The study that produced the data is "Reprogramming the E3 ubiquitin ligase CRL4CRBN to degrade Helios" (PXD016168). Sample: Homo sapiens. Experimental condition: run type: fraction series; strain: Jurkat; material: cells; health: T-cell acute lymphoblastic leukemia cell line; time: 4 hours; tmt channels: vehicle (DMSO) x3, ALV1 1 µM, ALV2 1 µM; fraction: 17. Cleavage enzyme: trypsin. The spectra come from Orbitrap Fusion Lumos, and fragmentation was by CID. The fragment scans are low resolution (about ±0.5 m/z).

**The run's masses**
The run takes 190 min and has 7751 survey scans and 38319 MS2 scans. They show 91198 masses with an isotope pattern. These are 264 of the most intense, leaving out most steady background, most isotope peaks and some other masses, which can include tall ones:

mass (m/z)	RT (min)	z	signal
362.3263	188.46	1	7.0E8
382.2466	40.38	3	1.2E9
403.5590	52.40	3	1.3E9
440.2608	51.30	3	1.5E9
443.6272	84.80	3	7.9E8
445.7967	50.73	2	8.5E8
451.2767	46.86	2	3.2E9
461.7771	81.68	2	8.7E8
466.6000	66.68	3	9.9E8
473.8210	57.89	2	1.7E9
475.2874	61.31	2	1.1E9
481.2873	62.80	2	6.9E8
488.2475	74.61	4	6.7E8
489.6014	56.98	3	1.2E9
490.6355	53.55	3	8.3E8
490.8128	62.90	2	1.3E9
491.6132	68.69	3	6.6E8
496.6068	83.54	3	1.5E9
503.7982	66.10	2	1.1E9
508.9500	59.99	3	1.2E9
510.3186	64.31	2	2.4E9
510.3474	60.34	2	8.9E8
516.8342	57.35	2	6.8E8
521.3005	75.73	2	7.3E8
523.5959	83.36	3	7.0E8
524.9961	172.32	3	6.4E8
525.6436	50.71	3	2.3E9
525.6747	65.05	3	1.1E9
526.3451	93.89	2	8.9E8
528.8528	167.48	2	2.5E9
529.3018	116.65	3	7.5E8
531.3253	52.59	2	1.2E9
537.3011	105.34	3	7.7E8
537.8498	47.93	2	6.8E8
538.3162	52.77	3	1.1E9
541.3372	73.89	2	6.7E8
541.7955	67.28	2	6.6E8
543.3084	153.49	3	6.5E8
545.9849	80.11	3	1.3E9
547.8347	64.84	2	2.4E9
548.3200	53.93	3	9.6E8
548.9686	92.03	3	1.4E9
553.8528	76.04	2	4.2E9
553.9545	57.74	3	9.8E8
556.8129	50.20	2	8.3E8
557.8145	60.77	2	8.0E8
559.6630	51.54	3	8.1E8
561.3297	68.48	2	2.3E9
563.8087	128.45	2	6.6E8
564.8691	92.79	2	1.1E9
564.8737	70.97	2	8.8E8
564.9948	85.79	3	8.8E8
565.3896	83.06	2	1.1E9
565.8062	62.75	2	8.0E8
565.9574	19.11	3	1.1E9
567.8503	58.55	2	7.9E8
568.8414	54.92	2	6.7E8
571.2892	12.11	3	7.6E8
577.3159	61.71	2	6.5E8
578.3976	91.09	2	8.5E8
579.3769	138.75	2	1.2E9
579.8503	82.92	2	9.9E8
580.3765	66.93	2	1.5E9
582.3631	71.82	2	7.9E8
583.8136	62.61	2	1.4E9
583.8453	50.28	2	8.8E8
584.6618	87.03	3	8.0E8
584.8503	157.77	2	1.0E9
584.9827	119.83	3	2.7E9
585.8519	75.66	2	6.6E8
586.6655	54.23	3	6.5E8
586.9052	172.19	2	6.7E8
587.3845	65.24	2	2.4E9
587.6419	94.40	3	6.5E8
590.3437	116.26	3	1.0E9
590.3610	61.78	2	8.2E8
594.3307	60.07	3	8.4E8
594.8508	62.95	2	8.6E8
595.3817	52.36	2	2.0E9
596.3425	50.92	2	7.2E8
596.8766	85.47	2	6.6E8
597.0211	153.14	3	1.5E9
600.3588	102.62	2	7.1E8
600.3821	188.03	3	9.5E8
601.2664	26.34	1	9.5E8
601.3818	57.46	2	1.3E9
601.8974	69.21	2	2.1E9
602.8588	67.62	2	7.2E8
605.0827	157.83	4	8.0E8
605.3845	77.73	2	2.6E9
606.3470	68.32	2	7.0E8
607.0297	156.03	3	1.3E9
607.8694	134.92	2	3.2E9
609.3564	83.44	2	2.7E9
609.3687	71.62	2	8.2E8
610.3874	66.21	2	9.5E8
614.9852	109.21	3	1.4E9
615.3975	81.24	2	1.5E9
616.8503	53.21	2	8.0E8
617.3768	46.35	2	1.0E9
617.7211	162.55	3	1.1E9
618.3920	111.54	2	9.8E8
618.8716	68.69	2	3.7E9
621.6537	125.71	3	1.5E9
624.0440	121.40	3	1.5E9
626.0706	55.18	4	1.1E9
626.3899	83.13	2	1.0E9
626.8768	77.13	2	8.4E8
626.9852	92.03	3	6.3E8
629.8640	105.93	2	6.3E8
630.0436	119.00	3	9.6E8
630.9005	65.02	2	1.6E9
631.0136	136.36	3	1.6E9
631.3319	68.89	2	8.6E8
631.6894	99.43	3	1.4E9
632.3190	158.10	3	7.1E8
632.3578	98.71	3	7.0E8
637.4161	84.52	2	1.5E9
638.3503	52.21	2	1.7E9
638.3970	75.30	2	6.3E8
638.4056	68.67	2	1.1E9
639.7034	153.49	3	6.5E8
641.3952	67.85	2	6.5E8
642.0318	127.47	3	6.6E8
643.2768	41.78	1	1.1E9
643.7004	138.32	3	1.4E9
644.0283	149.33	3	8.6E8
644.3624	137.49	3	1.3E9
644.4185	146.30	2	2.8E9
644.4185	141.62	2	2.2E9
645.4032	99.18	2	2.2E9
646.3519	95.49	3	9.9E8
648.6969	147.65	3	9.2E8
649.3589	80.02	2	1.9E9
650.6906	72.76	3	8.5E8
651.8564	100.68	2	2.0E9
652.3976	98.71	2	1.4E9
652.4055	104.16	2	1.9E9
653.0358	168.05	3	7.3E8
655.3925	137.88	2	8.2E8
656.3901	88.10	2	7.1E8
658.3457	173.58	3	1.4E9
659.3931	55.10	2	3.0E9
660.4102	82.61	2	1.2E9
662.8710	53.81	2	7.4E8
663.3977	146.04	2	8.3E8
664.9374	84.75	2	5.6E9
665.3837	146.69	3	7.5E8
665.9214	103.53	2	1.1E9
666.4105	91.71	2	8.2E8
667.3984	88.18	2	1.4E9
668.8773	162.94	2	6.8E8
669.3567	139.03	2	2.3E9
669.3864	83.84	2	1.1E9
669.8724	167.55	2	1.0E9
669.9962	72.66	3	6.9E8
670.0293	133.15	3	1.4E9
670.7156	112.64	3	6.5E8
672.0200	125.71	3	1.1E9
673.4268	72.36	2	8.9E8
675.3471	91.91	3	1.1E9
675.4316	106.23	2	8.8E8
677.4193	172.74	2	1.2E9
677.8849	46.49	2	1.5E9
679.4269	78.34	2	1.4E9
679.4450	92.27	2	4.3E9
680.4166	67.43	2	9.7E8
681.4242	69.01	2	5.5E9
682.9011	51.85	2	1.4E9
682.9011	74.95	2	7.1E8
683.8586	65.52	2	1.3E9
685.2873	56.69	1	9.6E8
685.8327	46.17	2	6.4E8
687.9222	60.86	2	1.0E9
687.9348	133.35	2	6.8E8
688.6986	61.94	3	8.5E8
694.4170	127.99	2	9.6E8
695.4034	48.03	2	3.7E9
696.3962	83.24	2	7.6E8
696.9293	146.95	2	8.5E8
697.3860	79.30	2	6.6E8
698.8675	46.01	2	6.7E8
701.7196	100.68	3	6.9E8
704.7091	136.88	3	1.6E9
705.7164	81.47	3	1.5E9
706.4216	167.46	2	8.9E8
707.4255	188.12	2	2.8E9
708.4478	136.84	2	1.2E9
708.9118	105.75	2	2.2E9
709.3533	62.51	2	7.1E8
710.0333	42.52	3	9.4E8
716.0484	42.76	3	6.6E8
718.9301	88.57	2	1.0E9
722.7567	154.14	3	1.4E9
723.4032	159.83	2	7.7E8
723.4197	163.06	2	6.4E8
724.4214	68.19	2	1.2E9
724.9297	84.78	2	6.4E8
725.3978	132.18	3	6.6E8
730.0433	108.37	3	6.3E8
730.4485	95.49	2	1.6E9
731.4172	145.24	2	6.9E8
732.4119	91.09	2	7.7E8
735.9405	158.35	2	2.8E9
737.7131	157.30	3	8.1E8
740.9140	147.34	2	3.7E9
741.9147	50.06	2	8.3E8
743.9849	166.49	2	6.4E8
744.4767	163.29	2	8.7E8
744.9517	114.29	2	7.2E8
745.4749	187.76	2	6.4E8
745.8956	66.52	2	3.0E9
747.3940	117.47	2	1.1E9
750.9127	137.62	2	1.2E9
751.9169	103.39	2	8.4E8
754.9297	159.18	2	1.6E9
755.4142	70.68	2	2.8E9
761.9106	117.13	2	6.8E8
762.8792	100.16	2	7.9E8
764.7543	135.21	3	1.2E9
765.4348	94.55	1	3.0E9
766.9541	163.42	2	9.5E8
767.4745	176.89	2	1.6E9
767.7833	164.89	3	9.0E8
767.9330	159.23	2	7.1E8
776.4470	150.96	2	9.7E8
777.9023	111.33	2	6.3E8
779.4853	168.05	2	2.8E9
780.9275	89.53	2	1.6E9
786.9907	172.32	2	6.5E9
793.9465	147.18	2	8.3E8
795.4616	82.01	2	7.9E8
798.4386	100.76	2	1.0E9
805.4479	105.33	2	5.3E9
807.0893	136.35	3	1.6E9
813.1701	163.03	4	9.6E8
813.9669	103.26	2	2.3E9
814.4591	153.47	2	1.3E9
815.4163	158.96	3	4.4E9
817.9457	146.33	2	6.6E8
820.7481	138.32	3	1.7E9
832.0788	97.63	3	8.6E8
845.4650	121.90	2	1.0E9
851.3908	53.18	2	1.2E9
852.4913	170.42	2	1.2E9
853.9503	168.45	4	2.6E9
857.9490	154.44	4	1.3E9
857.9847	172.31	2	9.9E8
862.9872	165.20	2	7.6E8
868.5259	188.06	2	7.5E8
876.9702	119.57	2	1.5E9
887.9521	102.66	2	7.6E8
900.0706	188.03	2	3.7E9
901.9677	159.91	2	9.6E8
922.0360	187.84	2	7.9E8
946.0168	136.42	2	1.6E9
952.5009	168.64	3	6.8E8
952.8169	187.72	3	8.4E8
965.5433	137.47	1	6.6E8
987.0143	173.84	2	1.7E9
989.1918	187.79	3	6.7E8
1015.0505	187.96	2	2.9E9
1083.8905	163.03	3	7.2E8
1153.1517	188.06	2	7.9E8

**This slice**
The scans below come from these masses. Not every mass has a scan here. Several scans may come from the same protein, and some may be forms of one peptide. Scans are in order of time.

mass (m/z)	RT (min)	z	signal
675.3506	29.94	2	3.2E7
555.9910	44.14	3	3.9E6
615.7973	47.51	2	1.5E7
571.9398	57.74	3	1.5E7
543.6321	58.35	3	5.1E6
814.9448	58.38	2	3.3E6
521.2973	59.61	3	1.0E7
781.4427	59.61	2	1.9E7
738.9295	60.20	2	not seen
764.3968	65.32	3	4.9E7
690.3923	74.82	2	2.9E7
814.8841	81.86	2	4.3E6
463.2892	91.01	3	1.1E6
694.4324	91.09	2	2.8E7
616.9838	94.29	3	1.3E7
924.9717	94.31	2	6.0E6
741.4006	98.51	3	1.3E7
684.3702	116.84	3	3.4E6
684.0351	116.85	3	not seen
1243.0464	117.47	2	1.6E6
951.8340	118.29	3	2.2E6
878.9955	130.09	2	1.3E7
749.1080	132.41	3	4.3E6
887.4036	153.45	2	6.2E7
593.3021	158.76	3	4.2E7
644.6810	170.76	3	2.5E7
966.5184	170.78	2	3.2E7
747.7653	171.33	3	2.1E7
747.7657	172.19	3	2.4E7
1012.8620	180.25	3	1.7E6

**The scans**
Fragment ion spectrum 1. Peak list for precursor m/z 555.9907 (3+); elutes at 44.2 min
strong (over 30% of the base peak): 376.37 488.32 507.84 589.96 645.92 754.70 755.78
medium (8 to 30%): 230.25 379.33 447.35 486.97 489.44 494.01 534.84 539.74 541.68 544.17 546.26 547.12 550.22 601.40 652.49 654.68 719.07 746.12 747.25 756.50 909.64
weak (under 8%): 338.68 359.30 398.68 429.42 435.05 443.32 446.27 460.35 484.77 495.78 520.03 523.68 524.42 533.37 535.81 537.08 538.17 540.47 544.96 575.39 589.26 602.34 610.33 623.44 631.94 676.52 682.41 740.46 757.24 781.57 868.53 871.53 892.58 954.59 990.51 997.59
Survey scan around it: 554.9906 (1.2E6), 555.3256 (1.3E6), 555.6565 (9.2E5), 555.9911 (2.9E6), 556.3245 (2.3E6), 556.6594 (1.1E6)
What each peak is: y7++ at 589.96, b2+ at 488.32, y1+ at 376.37, b6++ at 507.84, b8++ at 645.92, y3+ at 652.49, y2+ at 489.44, precursor-H2O+++ at 550.22, b4++ at 379.33, y8++ at 654.68, y5+ at 909.64, b3+ at 601.40, b4-NH3+ at 740.46, y6++ at 533.37, a2+ at 460.35, y4+ at 781.57, b5++ at 443.32, b6-NH3+ at 997.59, y5-NH3+ at 892.58, b5-NH3+ at 868.53, b3+ M+1 at 602.34
Likeliest peptide: [TMT6plex]-EEIRQEYLK[TMT6plex]
Assignment confidence: very strong
From: Kinesin-like protein KIF18A (KIF18A, Q8NI77)

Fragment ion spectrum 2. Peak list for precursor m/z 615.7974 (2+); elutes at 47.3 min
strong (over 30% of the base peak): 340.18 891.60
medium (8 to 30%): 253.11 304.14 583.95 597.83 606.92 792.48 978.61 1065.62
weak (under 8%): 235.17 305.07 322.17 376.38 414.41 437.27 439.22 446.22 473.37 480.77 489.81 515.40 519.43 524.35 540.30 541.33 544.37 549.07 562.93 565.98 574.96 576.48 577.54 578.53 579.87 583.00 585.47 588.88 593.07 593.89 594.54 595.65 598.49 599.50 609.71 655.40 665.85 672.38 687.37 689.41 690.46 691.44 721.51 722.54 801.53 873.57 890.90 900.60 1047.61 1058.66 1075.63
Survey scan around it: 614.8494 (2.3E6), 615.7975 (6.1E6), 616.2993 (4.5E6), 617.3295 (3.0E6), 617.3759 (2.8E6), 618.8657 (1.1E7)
What each peak is: b6+ at 891.60, y3+ at 340.18, b7+ at 978.61, b8+ at 1065.62, precursor-H2O++ at 606.92, b5+ at 792.48, y2+ at 253.11, b4+ at 691.44, y4+ at 439.22, y5+ at 540.30, y3-H2O+ at 322.17, b6-H2O+ at 873.57, y5+ M+1 at 541.33
Likeliest peptide: [TMT6plex]-EANFTVSSM[Oxidation]
Assignment confidence: very strong
From: Eukaryotic initiation factor 4A-III (EIF4A3, P38919)

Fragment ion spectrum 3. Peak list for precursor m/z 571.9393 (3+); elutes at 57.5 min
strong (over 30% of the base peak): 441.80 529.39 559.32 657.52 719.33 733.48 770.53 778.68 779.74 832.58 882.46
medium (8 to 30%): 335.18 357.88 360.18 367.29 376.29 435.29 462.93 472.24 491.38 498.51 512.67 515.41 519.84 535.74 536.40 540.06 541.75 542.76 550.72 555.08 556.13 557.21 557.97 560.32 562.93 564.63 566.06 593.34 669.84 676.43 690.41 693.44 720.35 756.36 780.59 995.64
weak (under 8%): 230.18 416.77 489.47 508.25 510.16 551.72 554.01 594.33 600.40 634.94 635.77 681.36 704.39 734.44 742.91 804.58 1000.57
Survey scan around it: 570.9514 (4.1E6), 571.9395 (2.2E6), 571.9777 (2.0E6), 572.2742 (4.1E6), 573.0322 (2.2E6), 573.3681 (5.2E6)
What each peak is: b6+ at 832.58, b5+ at 733.48, y5+ at 719.33, y6+ at 882.46, y6++ at 441.80, y4+ at 559.32, b11++ at 770.53, b3+ at 529.39, b7+ at 995.64, y3+ at 472.24, precursor-H2O+++ at 566.06, y7++ at 491.38, b4+ at 676.43, y2+ at 335.18, y5++ at 360.18, y9++ at 593.34, b10++ at 690.41, y4+ M+1 at 560.32, b7++ at 498.51, y8++ at 519.84, y5+ M+1 at 720.35, b7-H2O++ at 489.47, b10-H2O++ at 681.36, b5+ M+1 at 734.44, b6++ at 416.77
Likeliest peptide: [TMT6plex]-GIEFGVYC[Carbamidomethyl]SHC[Carbamidomethyl]R
Assignment confidence: very strong
From: GATOR2 complex protein WDR59 (WDR59, Q6PJI9)

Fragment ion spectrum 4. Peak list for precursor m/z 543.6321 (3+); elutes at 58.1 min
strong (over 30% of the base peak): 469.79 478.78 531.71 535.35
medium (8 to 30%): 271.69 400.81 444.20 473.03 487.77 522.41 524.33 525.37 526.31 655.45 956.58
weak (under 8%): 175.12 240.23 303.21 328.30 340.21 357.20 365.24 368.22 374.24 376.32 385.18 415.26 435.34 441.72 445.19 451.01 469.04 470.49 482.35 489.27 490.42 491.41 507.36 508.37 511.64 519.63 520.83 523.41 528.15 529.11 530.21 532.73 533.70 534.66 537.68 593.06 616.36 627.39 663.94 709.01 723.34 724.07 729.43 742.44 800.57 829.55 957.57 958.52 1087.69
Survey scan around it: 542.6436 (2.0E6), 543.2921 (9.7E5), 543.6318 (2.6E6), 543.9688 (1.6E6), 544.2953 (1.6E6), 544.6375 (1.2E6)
What each peak is: b9-H2O++ at 535.35, b8-H2O++ at 478.78, y5-NH3+ at 525.37, b6++ at 400.81, b8-H2O+ at 956.58, y5-H2O+ at 524.33, b7++ at 444.20, y5++ at 271.69, y5-NH3+ M+1 at 526.31, b8++ at 487.77, y6+ at 655.45, b5+ at 729.43, y8+ at 829.55, y10++ at 507.36, b4+ at 616.36, b9+ at 1087.69, y1+ at 175.12, y7+ at 742.44, b6+ at 800.57, b12++ at 663.94, y3+ at 374.24, y9++ at 451.01, b8-H2O+ M+1 at 957.57, b10++ at 593.06, y3-NH3+ at 357.20, y2+ at 303.21
Likeliest peptide: [TMT6plex]-ADAEIASSLPAAQR
Assignment confidence: very strong
From: Transmembrane protein 131-like (TMEM131L, A2VDJ0)

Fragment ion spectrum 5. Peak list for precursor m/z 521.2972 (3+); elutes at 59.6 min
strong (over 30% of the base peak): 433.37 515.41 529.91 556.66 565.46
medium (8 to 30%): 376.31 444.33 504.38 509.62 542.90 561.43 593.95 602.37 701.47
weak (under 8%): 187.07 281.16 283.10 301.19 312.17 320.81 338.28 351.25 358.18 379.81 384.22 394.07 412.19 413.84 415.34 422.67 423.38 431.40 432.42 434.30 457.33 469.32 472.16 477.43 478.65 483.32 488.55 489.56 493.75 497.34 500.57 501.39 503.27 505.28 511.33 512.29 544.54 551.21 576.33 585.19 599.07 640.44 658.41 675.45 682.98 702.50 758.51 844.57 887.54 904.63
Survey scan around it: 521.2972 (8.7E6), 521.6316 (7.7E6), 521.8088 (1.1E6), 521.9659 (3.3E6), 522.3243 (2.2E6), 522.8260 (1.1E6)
What each peak is: y2+ at 433.37, precursor-H2O+++ at 515.41, b9++ at 565.46, b8++ at 529.91, b9-H2O++ at 556.66, b4+ at 701.47, y1+ at 376.31, b6++ at 444.33, y3+ at 504.38, y4+ at 561.43, b10++ at 593.95, b3+ at 602.37, b7++ at 501.39, b6+ at 887.54, y2+ M+1 at 434.30, b5+ at 758.51, y5++ at 338.28, y7++ at 431.40, y3+ M+1 at 505.28, b4+ M+1 at 702.50, b2+ at 503.27, y5-NH3+ at 658.41, y5+ at 675.45
Likeliest peptide: [TMT6plex]-IC[Carbamidomethyl]VVGENGAGK[TMT6plex]
Assignment confidence: very strong
From: ATP-binding cassette sub-family F member 3 (ABCF3, Q9NUQ8)

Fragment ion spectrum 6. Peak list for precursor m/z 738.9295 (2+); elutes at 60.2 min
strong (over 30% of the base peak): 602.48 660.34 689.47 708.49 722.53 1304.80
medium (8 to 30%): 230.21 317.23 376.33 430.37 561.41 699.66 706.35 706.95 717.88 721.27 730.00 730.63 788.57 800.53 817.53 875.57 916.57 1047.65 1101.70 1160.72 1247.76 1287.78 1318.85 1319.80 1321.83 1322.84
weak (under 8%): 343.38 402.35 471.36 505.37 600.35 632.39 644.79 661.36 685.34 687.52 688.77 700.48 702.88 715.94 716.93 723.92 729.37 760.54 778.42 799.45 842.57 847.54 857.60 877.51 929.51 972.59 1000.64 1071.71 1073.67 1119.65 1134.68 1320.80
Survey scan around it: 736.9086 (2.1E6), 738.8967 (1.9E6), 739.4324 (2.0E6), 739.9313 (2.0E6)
What each peak is: y3+ at 602.48, b4+ at 660.34, y4+ at 689.47, precursor-H2O++ at 730.00, b5+ at 788.57, b3+ at 561.41, y7+ at 1047.65, b6+ at 875.57, y5+ at 817.53, y6+ at 916.57, y1+ at 376.33, b8+ at 1101.70, b2+ at 430.37, y5-NH3+ at 800.53, b1+ at 317.23, y8+ at 1160.72, b4+ M+1 at 661.36, y2+ at 505.37, a2+ at 402.35, b7+ at 972.59, y5-H2O+ at 799.45, a8+ at 1073.67, a5+ at 760.54, a4+ at 632.39, b6-H2O+ at 857.60, a6+ at 847.54
Likeliest peptide: [TMT6plex]-SIMVQSPEK[TMT6plex]
Assignment confidence: very strong
From: Bifunctional 3'-5' exonuclease/ATP-dependent helicase WRN (WRN, Q14191)

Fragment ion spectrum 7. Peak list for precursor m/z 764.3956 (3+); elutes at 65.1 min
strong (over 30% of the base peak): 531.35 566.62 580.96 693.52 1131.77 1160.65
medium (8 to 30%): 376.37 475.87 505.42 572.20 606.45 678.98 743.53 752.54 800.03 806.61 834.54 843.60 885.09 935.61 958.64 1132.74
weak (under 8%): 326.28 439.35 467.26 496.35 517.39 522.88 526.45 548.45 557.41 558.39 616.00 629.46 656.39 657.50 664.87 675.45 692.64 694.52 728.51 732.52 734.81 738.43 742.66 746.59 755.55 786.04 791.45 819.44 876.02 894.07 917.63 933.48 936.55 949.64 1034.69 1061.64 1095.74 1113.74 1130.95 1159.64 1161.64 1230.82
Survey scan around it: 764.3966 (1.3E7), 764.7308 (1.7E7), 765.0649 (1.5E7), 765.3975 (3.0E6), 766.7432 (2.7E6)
What each peak is: b7++ at 580.96, y8+ at 1131.77, b6++ at 531.35, b7+ at 1160.65, y8++ at 566.62, y4+ at 693.52, b11++ at 800.03, b10++ at 743.53, y3+ at 606.45, b14++ at 958.64, y2+ at 505.42, y5+ at 806.61, b12++ at 843.60, y6+ at 935.61, b13-H2O++ at 885.09, b9++ at 678.98, y1+ at 376.37, b12-H2O++ at 834.54, y8+ M+1 at 1132.74, b7-H2O++ or b7-NH3++ at 572.20, b14-H2O++ at 949.64, b5++ at 467.26, b7+ M+1 at 1161.64, b13++ at 894.07, y8-H2O+ at 1113.74, b6+ at 1061.64, y8-H2O++ at 557.41, y9++ at 616.00, b5+ at 933.48, b4+ at 819.44, b8++ at 629.46, y7+ at 1034.69, b2+ at 496.35, y9+ at 1230.82, y4+ M+1 at 694.52, b3+ at 656.39, y6+ M+1 at 936.55
Likeliest peptide: [TMT6plex]-EHC[Carbamidomethyl]YNQVPVELSTEK[TMT6plex]
Assignment confidence: very strong
From: Bifunctional 3'-5' exonuclease/ATP-dependent helicase WRN (WRN, Q14191)

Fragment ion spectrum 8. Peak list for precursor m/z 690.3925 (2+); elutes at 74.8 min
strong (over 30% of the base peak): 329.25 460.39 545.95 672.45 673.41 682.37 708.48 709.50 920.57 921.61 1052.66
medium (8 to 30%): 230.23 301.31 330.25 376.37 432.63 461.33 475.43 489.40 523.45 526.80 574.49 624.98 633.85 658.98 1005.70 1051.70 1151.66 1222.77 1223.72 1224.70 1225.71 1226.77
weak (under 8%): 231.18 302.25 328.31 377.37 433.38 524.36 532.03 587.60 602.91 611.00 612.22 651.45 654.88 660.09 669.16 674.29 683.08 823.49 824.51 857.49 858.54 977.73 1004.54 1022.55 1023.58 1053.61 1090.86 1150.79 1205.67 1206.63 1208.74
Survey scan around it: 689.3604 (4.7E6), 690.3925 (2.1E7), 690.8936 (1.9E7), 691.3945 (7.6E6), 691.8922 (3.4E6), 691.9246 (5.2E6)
What each peak is: precursor-NH3++ at 682.37, y4+ at 708.48, b4+ at 672.45, b2+ at 460.39, y6+ at 920.57, b1+ at 329.25, a1+ at 301.31, y7+ at 1051.70, y1+ at 376.37, y2+ at 523.45, y3+ at 651.45, b6+ at 857.49, y5+ at 823.49, b7+ at 1004.54
Likeliest peptide: [TMT6plex]-VMPDGQFK[TMT6plex]
Assignment confidence: very strong
From: Peroxiredoxin-1 (PRDX1, Q06830)

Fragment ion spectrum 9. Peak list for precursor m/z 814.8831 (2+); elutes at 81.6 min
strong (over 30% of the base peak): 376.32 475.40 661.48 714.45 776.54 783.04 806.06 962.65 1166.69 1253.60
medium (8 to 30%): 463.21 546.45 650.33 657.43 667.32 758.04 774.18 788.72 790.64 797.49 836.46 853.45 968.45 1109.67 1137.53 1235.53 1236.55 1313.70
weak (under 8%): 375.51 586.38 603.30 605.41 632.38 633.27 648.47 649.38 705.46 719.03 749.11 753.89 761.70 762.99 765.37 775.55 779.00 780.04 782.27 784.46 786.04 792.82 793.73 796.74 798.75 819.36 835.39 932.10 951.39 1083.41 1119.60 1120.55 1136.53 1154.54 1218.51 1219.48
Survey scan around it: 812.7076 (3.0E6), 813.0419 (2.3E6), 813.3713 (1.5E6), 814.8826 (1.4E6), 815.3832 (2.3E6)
What each peak is: y6+ at 962.65, y1+ at 376.32, y5+ at 776.54, y8+ at 1166.69, y10++ at 714.45, y2+ at 475.40, y4+ at 661.48, precursor-H2O++ at 806.06, b11+ at 1253.60, y3+ at 546.45, b11-NH3+ at 1236.55, y9++ at 657.43, b6+ at 667.32, b6-NH3+ at 650.33, y7+ at 1109.67, y9+ at 1313.70, b8+ at 968.45, y11++ at 758.04, b7-NH3+ at 836.46, b4+ at 463.21, b10-NH3+ at 1137.53, b11-H2O+ at 1235.53, b7+ at 853.45, b9+ at 1083.41, b6-H2O+ at 649.38, b10+ at 1154.54, b10-H2O+ at 1136.53, b7-H2O+ at 835.39, b8-NH3+ at 951.39
Likeliest peptide: NSNM[Oxidation]GFWDDAVK[TMT6plex]
Assignment confidence: very strong
From: GRB10-interacting GYF protein 2 (GIGYF2, Q6Y7W6)

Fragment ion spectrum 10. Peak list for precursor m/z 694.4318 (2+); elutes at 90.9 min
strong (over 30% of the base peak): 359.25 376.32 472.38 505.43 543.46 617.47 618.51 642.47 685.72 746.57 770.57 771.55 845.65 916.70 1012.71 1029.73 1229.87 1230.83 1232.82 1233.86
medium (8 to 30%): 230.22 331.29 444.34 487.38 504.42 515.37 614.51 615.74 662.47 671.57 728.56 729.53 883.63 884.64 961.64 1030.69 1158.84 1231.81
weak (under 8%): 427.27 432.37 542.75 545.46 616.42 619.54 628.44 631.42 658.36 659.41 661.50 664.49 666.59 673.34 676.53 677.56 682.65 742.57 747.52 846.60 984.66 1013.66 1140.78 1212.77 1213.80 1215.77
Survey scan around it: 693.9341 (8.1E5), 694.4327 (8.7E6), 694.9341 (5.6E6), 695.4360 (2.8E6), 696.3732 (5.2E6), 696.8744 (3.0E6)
What each peak is: b3+ at 543.46, y4+ at 746.57, b4+ at 642.47, y6+ at 916.70, y5+ at 845.65, y7+ at 1029.73, b1+ at 359.25, b2+ at 472.38, b7+ at 1012.71, y1+ at 376.32, precursor-H2O++ at 685.72, b5+ at 770.57, y2+ at 505.43, y3+ at 618.51, b6+ at 883.63, a1+ at 331.29, y7+ M+1 at 1030.69, y4-H2O+ at 728.56, a2+ at 444.34, y2-H2O+ at 487.38, a4+ at 614.51, a3+ or y7++ at 515.37, a5+ at 742.57, y4+ M+1 at 747.52, b7+ M+1 at 1013.66, y3+ M+1 at 619.54, a7+ at 984.66, y5+ M+1 at 846.60
Likeliest peptide: [TMT6plex]-ELAVQIQ[Deamidated]K[TMT6plex]
Assignment confidence: strong
Close rivals: [TMT6plex]-ELAVQ[Deamidated]IQK[TMT6plex] [very weak]
From: Eukaryotic initiation factor 4A-III (EIF4A3, P38919)

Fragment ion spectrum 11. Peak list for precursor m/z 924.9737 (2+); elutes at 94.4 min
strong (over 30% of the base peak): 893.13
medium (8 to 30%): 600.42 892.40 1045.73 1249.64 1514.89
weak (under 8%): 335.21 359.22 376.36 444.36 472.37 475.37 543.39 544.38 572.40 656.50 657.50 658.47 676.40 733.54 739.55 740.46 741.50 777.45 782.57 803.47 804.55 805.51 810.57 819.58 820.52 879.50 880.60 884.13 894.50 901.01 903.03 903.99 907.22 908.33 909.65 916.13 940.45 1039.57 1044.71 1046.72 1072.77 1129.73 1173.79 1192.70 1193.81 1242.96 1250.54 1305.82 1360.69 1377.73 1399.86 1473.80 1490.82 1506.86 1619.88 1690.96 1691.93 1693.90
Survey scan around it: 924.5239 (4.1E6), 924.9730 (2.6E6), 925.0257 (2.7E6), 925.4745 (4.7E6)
What each peak is: y10+ at 1249.64, b11+ at 1514.89, b3+ at 600.42, a7+ at 1044.71, y2+ at 335.21, b8+ at 1173.79, b2+ at 472.37, precursor-H2O++ at 916.13, b6+ at 909.65, b7+ at 1072.77, y7+ at 940.45, y12+ at 1490.82, b5+ at 810.57, y5+ at 676.40, y6+ at 777.45, a3+ at 572.40, b1+ at 359.22, y11+ at 1377.73, y8+ at 1039.57, y10+ M+1 at 1250.54, b10+ at 1399.86, a2+ at 444.36
Likeliest peptide: [TMT6plex]-ELQPIVYTPEDC[Carbamidomethyl]R
Assignment confidence: very strong
From: Kinesin-like protein KIF18A (KIF18A, Q8NI77)

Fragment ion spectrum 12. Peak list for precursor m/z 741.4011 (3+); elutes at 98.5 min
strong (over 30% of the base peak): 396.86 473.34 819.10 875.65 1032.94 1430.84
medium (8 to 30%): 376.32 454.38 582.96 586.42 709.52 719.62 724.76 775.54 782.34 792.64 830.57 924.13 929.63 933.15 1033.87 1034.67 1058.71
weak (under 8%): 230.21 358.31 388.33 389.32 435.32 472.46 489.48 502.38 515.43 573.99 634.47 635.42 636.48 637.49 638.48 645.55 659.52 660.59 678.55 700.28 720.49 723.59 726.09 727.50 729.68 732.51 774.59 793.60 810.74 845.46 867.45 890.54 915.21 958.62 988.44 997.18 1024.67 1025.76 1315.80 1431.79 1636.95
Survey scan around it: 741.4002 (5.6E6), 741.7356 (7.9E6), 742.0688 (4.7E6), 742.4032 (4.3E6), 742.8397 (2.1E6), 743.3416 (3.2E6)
What each peak is: y4++ at 396.86, y12++ at 875.65, b10+ at 1430.84, b2+ at 473.34, y11++ at 819.10, b3+ at 586.42, y13++ at 933.15, y4+ at 792.64, y7++ at 582.96, y1+ at 376.32, b7+ at 1058.71, y4-NH3+ at 775.54, b13++ or y13-H2O++ at 924.13, b6+ at 929.63, b5+ at 830.57, y5++ at 454.38, b9+ at 1315.80, b10+ M+1 at 1431.79, b1+ at 358.31, b13-H2O++ at 915.21, y7-H2O++ at 573.99, y3-NH3+ at 678.55, y4-H2O+ at 774.59, y11+ at 1636.95, y2-NH3+ at 515.43, y4+ M+1 at 793.60, y5-NH3+ at 890.54
Likeliest peptide: [TMT6plex]-QDIPFVEQEDPYRK[TMT6plex]
Assignment confidence: very strong
From: Transmembrane protein 131-like (TMEM131L, A2VDJ0)

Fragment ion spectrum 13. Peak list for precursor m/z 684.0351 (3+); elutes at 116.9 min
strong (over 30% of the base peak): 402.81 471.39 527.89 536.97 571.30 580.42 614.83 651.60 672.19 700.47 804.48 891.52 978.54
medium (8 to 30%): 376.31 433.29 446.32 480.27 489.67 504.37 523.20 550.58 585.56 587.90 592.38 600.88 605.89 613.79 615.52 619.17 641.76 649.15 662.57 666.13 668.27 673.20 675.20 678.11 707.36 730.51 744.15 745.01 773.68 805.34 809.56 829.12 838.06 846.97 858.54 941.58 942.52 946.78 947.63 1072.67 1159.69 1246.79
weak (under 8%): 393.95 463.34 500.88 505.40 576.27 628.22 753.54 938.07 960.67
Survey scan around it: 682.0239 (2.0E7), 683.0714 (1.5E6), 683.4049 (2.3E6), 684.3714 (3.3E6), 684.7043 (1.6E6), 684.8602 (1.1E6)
What each peak is: y5+ at 804.48, b10++ at 672.19, b7-H2O++ at 527.89, b9-H2O++ at 614.83, b7++ at 536.97, y5++ at 402.81, y7+ at 978.54, b8-H2O++ at 571.30, b8++ at 580.42, y6+ at 891.52, b12++ at 773.68, y1+ at 376.31, b2+ at 504.37, b9+ at 1246.79, y6++ at 446.32, b4+ at 730.51, y5+ M+1 at 805.34, b6-H2O+ at 941.58, b13-H2O++ at 829.12, precursor-H2O+++ at 678.11, b13++ at 838.06, b7+ at 1072.67, b5+ at 858.54, y4+ at 707.36, y9-H2O++ at 587.90, y7++ at 489.67, y3+ at 592.38, b8+ at 1159.69, y2+ at 505.40, y7-H2O+ at 960.67
Likeliest peptide: [TMT6plex]-NC[Carbamidomethyl]ILQTLSSPDSEK[TMT6plex]
Assignment confidence: very strong
From: Centrosomal protein kizuna (KIZ, Q2M2Z5)

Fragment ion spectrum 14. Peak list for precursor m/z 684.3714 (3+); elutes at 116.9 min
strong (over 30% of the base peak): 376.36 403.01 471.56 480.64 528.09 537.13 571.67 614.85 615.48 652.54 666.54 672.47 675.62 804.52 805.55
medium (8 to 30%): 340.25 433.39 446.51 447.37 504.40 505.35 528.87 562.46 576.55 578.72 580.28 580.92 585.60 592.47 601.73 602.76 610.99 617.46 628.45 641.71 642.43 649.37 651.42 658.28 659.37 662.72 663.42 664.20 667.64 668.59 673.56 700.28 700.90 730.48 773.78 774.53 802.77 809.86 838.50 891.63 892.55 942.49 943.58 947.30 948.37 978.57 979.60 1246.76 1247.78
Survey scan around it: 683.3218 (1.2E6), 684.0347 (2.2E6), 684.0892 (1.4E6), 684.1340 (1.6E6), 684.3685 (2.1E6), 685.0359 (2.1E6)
What each peak is: b7-H2O++ at 528.09, b10++ at 672.47, y5+ at 804.52, b7++ at 537.13, y5+ M+1 at 805.55, y5++ at 403.01, b8-H2O++ at 571.67, b9-H2O++ at 614.85, y1+ at 376.36, y7+ at 978.57, b2+ at 504.40, y6+ at 891.63, y6++ at 446.51, y2+ at 505.35, b3+ at 617.46, b12++ or y12++ at 773.78, y6+ M+1 at 892.55, y3+ at 592.47, b9+ at 1246.76, b4+ at 730.48, b10-H2O++ at 663.42
Likeliest peptide: [TMT6plex]-NC[Carbamidomethyl]ILQTLSSPDSEK[TMT6plex] at M+1
Assignment confidence: strong
From: Centrosomal protein kizuna (KIZ, Q2M2Z5)

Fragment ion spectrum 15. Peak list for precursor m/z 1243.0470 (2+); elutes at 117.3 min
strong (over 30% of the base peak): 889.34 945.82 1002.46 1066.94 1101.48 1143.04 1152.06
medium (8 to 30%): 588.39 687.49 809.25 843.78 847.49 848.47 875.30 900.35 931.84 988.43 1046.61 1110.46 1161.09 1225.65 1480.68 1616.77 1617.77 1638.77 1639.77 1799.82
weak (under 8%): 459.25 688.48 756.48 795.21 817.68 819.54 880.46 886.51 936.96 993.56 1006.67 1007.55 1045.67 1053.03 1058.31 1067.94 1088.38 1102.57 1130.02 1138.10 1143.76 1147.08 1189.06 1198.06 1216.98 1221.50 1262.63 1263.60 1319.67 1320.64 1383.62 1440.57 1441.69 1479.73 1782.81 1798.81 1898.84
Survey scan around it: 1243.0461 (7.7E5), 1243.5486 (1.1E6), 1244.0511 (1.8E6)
What each peak is: b16++ at 1066.94, b14++ at 945.82, b13++ at 889.34, b5+ at 847.49, y15++ at 900.35, b3+ at 588.39, b4+ at 687.49, b12++ at 809.25, y8-H2O+ at 988.43, y14+ at 1638.77, b5+ M+1 at 848.47, b12+ at 1616.77, b11+ at 1479.73, y12+ at 1440.57, b7+ at 1045.67, a5+ at 819.54, y15+ at 1798.81, y12+ M+1 at 1441.69, b4+ M+1 at 688.48, y8+ at 1006.67, b9+ at 1262.63, b10+ at 1319.67, b2+ at 459.25, y11+ at 1383.62
Likeliest peptide: [TMT6plex]-TQEVC[Carbamidomethyl]PTGC[Carbamidomethyl]GC[Carbamidomethyl]HC[Carbamidomethyl]LLESTF
Assignment confidence: very strong
From: GATOR2 complex protein WDR59 (WDR59, Q6PJI9)

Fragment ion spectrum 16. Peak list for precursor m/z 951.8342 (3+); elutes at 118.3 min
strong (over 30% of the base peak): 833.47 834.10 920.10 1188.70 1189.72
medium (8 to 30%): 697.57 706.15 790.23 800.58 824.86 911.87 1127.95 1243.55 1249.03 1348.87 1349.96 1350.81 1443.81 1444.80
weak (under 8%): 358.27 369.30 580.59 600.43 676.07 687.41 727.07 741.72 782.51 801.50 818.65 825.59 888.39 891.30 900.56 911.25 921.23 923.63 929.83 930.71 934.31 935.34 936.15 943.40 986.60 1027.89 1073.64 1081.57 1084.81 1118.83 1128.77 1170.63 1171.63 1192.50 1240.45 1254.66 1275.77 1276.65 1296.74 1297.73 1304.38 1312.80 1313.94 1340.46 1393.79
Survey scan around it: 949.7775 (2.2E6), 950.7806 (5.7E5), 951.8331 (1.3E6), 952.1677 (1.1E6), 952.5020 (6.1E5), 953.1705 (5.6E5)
What each peak is: y17++ at 833.47, b8+ at 1188.70, b8+ M+1 at 1189.72, y14++ at 706.15, y24++ at 1249.03, y16++ at 790.23, y22++ at 1127.95, b5+ at 800.58, b22++ at 1243.55, b11+ M+1 at 1444.80, y17-H2O++ or y17-NH3++ at 824.86, b11+ at 1443.81, b9+ at 1275.77, b3+ at 600.43, y15++ at 741.72, b4+ at 687.41, y14-NH3+ at 1393.79, b1+ at 358.27, y3+ at 369.30, b6+ at 986.60, b9+ M+1 at 1276.65, b5+ M+1 at 801.50, y13-NH3+ at 1296.74, b7+ at 1073.64, b5-H2O+ at 782.51, b24++ at 1340.46, b8-H2O+ at 1170.63
Likeliest peptide: [TMT6plex]-QLESLWSDSPAPPGPQAGPPSRPPR
Assignment confidence: very strong
From: RelA-associated inhibitor (PPP1R13L, Q8WUF5)

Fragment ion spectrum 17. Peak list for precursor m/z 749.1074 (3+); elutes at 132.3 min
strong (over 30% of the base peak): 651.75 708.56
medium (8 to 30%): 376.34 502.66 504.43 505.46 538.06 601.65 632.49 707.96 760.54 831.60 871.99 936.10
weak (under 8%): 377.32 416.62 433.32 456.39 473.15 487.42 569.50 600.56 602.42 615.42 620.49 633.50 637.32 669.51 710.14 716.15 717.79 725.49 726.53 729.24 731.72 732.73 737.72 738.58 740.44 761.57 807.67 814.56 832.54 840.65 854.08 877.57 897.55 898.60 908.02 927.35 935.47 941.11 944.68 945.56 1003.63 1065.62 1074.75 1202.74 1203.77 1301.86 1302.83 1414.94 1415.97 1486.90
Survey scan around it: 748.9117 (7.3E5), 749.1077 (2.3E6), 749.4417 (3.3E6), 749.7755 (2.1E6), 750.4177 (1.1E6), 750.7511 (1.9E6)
What each peak is: b9++ at 651.75, y2+ at 504.43, b10++ at 707.96, b13++ at 871.99, y1+ at 376.34, y3+ at 632.49, y5+ at 831.60, y4+ at 760.54, b7++ at 538.06, b6++ at 502.66, b8++ at 601.65, y2+ M+1 at 505.46, y4+ M+1 at 761.57, y5+ M+1 at 832.54, y6+ at 944.68, y3+ M+1 at 633.50, b9+ at 1301.86, b5+ at 840.65, y1+ M+1 at 377.32, y5-NH3+ at 814.56, b8+ at 1202.74, b7+ at 1074.75, y2-NH3+ at 487.42, b2+ at 456.39, y3-NH3+ at 615.42, b12++ at 807.67, b10+ at 1414.94, b6+ at 1003.63
Likeliest peptide: [TMT6plex]-LIQQQYAQVLAQQQK[TMT6plex]
Assignment confidence: very strong
From: GRB10-interacting GYF protein 2 (GIGYF2, Q6Y7W6)

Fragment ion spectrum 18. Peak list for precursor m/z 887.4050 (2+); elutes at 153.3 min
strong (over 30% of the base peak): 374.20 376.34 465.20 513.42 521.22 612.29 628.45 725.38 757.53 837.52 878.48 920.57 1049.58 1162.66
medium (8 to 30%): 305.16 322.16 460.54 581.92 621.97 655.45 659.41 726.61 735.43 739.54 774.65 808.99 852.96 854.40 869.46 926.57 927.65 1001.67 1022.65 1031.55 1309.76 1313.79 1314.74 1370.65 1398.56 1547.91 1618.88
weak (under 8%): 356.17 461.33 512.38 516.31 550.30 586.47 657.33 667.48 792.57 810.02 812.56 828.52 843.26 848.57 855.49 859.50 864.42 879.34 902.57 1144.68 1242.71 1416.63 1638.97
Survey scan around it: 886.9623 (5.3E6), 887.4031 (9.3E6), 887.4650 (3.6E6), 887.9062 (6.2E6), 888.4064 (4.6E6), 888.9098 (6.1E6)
What each peak is: no assignments
Likeliest peptide: unidentified

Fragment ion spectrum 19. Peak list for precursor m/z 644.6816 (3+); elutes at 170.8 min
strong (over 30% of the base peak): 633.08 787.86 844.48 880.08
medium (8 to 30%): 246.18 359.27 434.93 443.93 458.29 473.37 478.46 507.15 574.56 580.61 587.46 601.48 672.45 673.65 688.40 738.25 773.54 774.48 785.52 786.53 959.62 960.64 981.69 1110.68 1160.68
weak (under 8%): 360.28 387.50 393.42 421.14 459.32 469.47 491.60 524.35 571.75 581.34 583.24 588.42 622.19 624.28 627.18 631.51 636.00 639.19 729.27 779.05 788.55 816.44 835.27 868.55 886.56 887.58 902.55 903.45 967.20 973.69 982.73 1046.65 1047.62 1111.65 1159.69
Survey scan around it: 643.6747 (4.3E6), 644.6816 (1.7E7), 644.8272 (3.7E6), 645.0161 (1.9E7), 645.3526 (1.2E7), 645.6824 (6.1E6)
What each peak is: y14++ or b12++ at 787.86, b7-H2O++ at 478.46, b11++ at 738.25, y5+ at 587.46, b10++ at 673.65, y2+ at 246.18, y6+ at 773.54, b5+ at 785.52, y4+ at 458.29, y3+ or b1+ at 359.27, b4+ at 672.45, b9++ at 580.61, y10++ at 574.56, b3+ at 601.48, y8+ at 959.62, b6-H2O+ at 868.55, b6+ at 886.56, y5+ M+1 at 588.42, y7+ at 902.55, b9+ at 1159.69, y4+ M+1 at 459.32, y9+ at 1046.65, b7+ at 973.69
Likeliest peptide: [TMT6plex]-EEIALTSGEWEVLAR
Assignment confidence: very strong
From: Dipeptidyl peptidase 9 (DPP9, Q86TI2)

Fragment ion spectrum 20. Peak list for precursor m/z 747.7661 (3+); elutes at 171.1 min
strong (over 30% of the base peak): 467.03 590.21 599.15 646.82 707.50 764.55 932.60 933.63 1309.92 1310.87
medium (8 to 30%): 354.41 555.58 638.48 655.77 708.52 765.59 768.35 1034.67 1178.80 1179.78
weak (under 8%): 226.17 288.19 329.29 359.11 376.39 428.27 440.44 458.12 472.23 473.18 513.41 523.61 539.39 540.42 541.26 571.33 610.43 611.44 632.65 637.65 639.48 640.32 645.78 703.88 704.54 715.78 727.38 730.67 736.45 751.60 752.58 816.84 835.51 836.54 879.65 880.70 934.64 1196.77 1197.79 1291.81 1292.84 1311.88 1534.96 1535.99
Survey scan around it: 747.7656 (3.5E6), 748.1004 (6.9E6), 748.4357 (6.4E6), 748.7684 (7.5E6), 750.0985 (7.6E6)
What each peak is: y9+ at 932.60, y9++ at 467.03, y6+ at 707.50, b9++ at 599.15, b9-H2O++ at 590.21, b10+ at 1309.92, y7+ at 764.55, y6+ M+1 at 708.52, b4+ at 638.48, y7+ M+1 at 765.59, b10++ at 655.77, y6++ at 354.41, b9-NH3+ at 1179.78, b13++ at 768.35, b9-H2O+ at 1178.80, b8++ at 555.58, y5+ at 610.43, b3+ at 539.39, b1+ at 329.29, b4+ M+1 at 639.48, b5+ at 751.60, b12-H2O++ at 730.67, y10++ at 523.61, b6+ at 879.65, y5+ M+1 at 611.44, y8+ at 835.51, y4+ at 513.41, b10-NH3+ at 1292.84, b11++ at 703.88, b9+ at 1196.77, b3+ M+1 at 540.42, b9+ M+1 at 1197.79, b13+ at 1534.96, y2+ at 288.19, b10-H2O+ at 1291.81
Likeliest peptide: [TMT6plex]-VPIVIQDDSLPAGPPPQIR
Assignment confidence: very strong
From: SUZ RNA-binding domain-containing (SZRD1, Q7Z422)

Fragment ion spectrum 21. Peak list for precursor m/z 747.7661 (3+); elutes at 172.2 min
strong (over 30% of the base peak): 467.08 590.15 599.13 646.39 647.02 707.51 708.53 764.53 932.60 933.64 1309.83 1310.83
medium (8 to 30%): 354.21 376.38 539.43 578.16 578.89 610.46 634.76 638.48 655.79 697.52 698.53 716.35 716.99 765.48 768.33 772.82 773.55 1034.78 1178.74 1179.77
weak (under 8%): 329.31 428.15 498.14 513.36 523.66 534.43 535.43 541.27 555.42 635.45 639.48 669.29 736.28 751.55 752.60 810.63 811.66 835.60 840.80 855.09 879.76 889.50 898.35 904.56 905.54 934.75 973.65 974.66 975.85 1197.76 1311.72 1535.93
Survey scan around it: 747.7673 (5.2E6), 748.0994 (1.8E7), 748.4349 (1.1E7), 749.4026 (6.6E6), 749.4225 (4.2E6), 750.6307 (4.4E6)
Same precursor as scan 20. Recurring here: that scan's y5+, y6+, y6++, y7+, y8+, y9+, y9++ and y10++.
What each peak is: y9++ at 467.08, y9+ at 932.60, y6+ at 707.51, b10-H2O++ at 646.39, b9-H2O++ at 590.15, b10+ at 1309.83, b9++ at 599.13, y7+ at 764.53, y6+ M+1 at 708.53, b4+ at 638.48, y7+ M+1 at 765.48, b10++ at 655.79, b13++ at 768.33, b9-H2O+ at 1178.74, b5++ at 376.38, y5+ at 610.46, b3+ at 539.43, y6++ at 354.21, b16-H2O++ at 904.56, y8+ at 835.60, b4+ M+1 at 639.48, y10++ at 523.66, b5+ at 751.55, b1+ at 329.31, b6+ at 879.76, y4+ at 513.36
Likeliest peptide: [TMT6plex]-VPIVIQDDSLPAGPPPQIR
Assignment confidence: very strong
From: SUZ RNA-binding domain-containing (SZRD1, Q7Z422)

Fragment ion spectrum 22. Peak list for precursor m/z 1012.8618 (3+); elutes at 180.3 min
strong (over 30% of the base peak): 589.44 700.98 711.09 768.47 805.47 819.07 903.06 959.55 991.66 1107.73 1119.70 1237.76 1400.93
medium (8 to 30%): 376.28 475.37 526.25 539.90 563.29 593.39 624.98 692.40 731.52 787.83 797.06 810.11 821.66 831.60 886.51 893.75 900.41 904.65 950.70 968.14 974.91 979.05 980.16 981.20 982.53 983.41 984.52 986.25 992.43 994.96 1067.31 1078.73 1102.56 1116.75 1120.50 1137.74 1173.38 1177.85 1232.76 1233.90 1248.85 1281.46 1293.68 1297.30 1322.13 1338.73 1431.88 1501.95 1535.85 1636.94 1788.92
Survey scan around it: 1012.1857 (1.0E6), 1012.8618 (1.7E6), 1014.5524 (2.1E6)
What each peak is: y13+ at 1400.93, b13++ at 819.07, y9+ at 991.66, y7+ at 805.47, b16++ at 959.55, y13++ at 700.98, b19-H2O++ at 1107.73, y10+ at 1119.70, b12++ at 768.47, b15++ at 903.06, b21++ at 1237.76, b11++ at 711.09, b8++ at 589.44, b13+ at 1636.94, b7++ at 539.90, y6+ at 692.40, b9++ at 624.98, b20++ or y22++ at 1173.38, b13-H2O++ at 810.11, y17+ at 1788.92, b19++ at 1116.75, b25++ at 1431.88, b9+ at 1248.85, y11+ at 1232.76, y5+ at 563.29, y8+ at 904.65, b8+ at 1177.85, b16-H2O++ at 950.70, b7+ at 1078.73, b18++ at 1067.31, b22++ at 1281.46, y14+ at 1501.95, y10-NH3+ at 1102.56, b12+ at 1535.85, b23++ or y25-H2O++ at 1338.73, b6++ at 475.37, b3+ at 593.39, y10+ M+1 at 1120.50, y11+ M+1 at 1233.90, b5+ at 821.66
Likeliest peptide: [TMT6plex]-LLHVEQEVAGDDTPALQSVLESDSVR
Assignment confidence: very strong
From: ATP-binding cassette sub-family F member 3 (ABCF3, Q9NUQ8)

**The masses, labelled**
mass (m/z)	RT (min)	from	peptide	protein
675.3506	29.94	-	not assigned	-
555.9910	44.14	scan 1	[TMT6plex]-EEIRQEYLK[TMT6plex]	KIF18A
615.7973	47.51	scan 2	[TMT6plex]-EANFTVSSM[Oxidation]	EIF4A3
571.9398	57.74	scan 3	[TMT6plex]-GIEFGVYC[Carbamidomethyl]SHC[Carbamidomethyl]R	WDR59
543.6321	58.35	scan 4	[TMT6plex]-ADAEIASSLPAAQR	TMEM131L
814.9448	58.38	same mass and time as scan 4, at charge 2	[TMT6plex]-ADAEIASSLPAAQR	TMEM131L
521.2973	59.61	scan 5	[TMT6plex]-IC[Carbamidomethyl]VVGENGAGK[TMT6plex]	ABCF3
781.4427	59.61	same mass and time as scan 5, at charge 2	[TMT6plex]-IC[Carbamidomethyl]VVGENGAGK[TMT6plex]	ABCF3
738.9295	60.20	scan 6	[TMT6plex]-SIMVQSPEK[TMT6plex]	WRN
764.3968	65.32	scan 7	[TMT6plex]-EHC[Carbamidomethyl]YNQVPVELSTEK[TMT6plex]	WRN
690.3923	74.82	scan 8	[TMT6plex]-VMPDGQFK[TMT6plex]	PRDX1
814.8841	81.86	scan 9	NSNM[Oxidation]GFWDDAVK[TMT6plex]	GIGYF2
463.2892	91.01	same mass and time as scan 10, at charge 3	[TMT6plex]-ELAVQIQ[Deamidated]K[TMT6plex] (site uncertain)	EIF4A3
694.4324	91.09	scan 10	[TMT6plex]-ELAVQIQ[Deamidated]K[TMT6plex] (site uncertain)	EIF4A3
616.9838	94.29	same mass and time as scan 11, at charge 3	[TMT6plex]-ELQPIVYTPEDC[Carbamidomethyl]R	KIF18A
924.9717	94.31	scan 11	[TMT6plex]-ELQPIVYTPEDC[Carbamidomethyl]R	KIF18A
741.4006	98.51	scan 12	[TMT6plex]-QDIPFVEQEDPYRK[TMT6plex]	TMEM131L
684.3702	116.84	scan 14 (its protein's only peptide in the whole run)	[TMT6plex]-NC[Carbamidomethyl]ILQTLSSPDSEK[TMT6plex] at M+1	KIZ (rests on one peptide)
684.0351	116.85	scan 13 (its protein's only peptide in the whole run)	[TMT6plex]-NC[Carbamidomethyl]ILQTLSSPDSEK[TMT6plex]	KIZ (rests on one peptide)
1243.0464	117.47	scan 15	[TMT6plex]-TQEVC[Carbamidomethyl]PTGC[Carbamidomethyl]GC[Carbamidomethyl]HC[Carbamidomethyl]LLESTF	WDR59
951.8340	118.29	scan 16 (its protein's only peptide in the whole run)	[TMT6plex]-QLESLWSDSPAPPGPQAGPPSRPPR	PPP1R13L (rests on one peptide)
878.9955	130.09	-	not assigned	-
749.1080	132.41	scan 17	[TMT6plex]-LIQQQYAQVLAQQQK[TMT6plex]	GIGYF2
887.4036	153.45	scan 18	not assigned	-
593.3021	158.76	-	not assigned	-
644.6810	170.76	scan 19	[TMT6plex]-EEIALTSGEWEVLAR	DPP9
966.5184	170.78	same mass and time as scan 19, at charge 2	[TMT6plex]-EEIALTSGEWEVLAR	DPP9
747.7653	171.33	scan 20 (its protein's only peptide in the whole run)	[TMT6plex]-VPIVIQDDSLPAGPPPQIR	SZRD1 (rests on one peptide)
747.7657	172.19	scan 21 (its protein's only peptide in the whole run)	[TMT6plex]-VPIVIQDDSLPAGPPPQIR	SZRD1 (rests on one peptide)
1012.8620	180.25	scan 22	[TMT6plex]-LLHVEQEVAGDDTPALQSVLESDSVR	ABCF3

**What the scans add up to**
- Scans 1 and 11: 2 peptides of Kinesin-like protein KIF18A (KIF18A, Q8NI77). These scans cover residues 434-442 and 699-711 of its 898 residues.
- Scans 2 and 10: 2 peptides of Eukaryotic initiation factor 4A-III (EIF4A3, P38919). These scans cover residues 117-124 and 299-307 of its 411 residues.
- Scans 3 and 15: 2 peptides of GATOR2 complex protein WDR59 (WDR59, Q6PJI9). These scans cover residues 895-906 and 956-974 of its 974 residues.
- Scans 4 and 12: 2 peptides of Transmembrane protein 131-like (TMEM131L, A2VDJ0). These scans cover residues 1182-1195 and 1270-1283 of its 1609 residues.
- Scans 5 and 22: 2 peptides of ATP-binding cassette sub-family F member 3 (ABCF3, Q9NUQ8). These scans cover residues 236-261 and 521-531 of its 709 residues.
- Scans 6 and 7: 2 peptides of Bifunctional 3'-5' exonuclease/ATP-dependent helicase WRN (WRN, Q14191). These scans cover residues 1088-1102 and 1128-1136 of its 1432 residues.
- Scans 9 and 17: 2 peptides of GRB10-interacting GYF protein 2 (GIGYF2, Q6Y7W6). These scans cover residues 631-645 and 1073-1084 of its 1299 residues.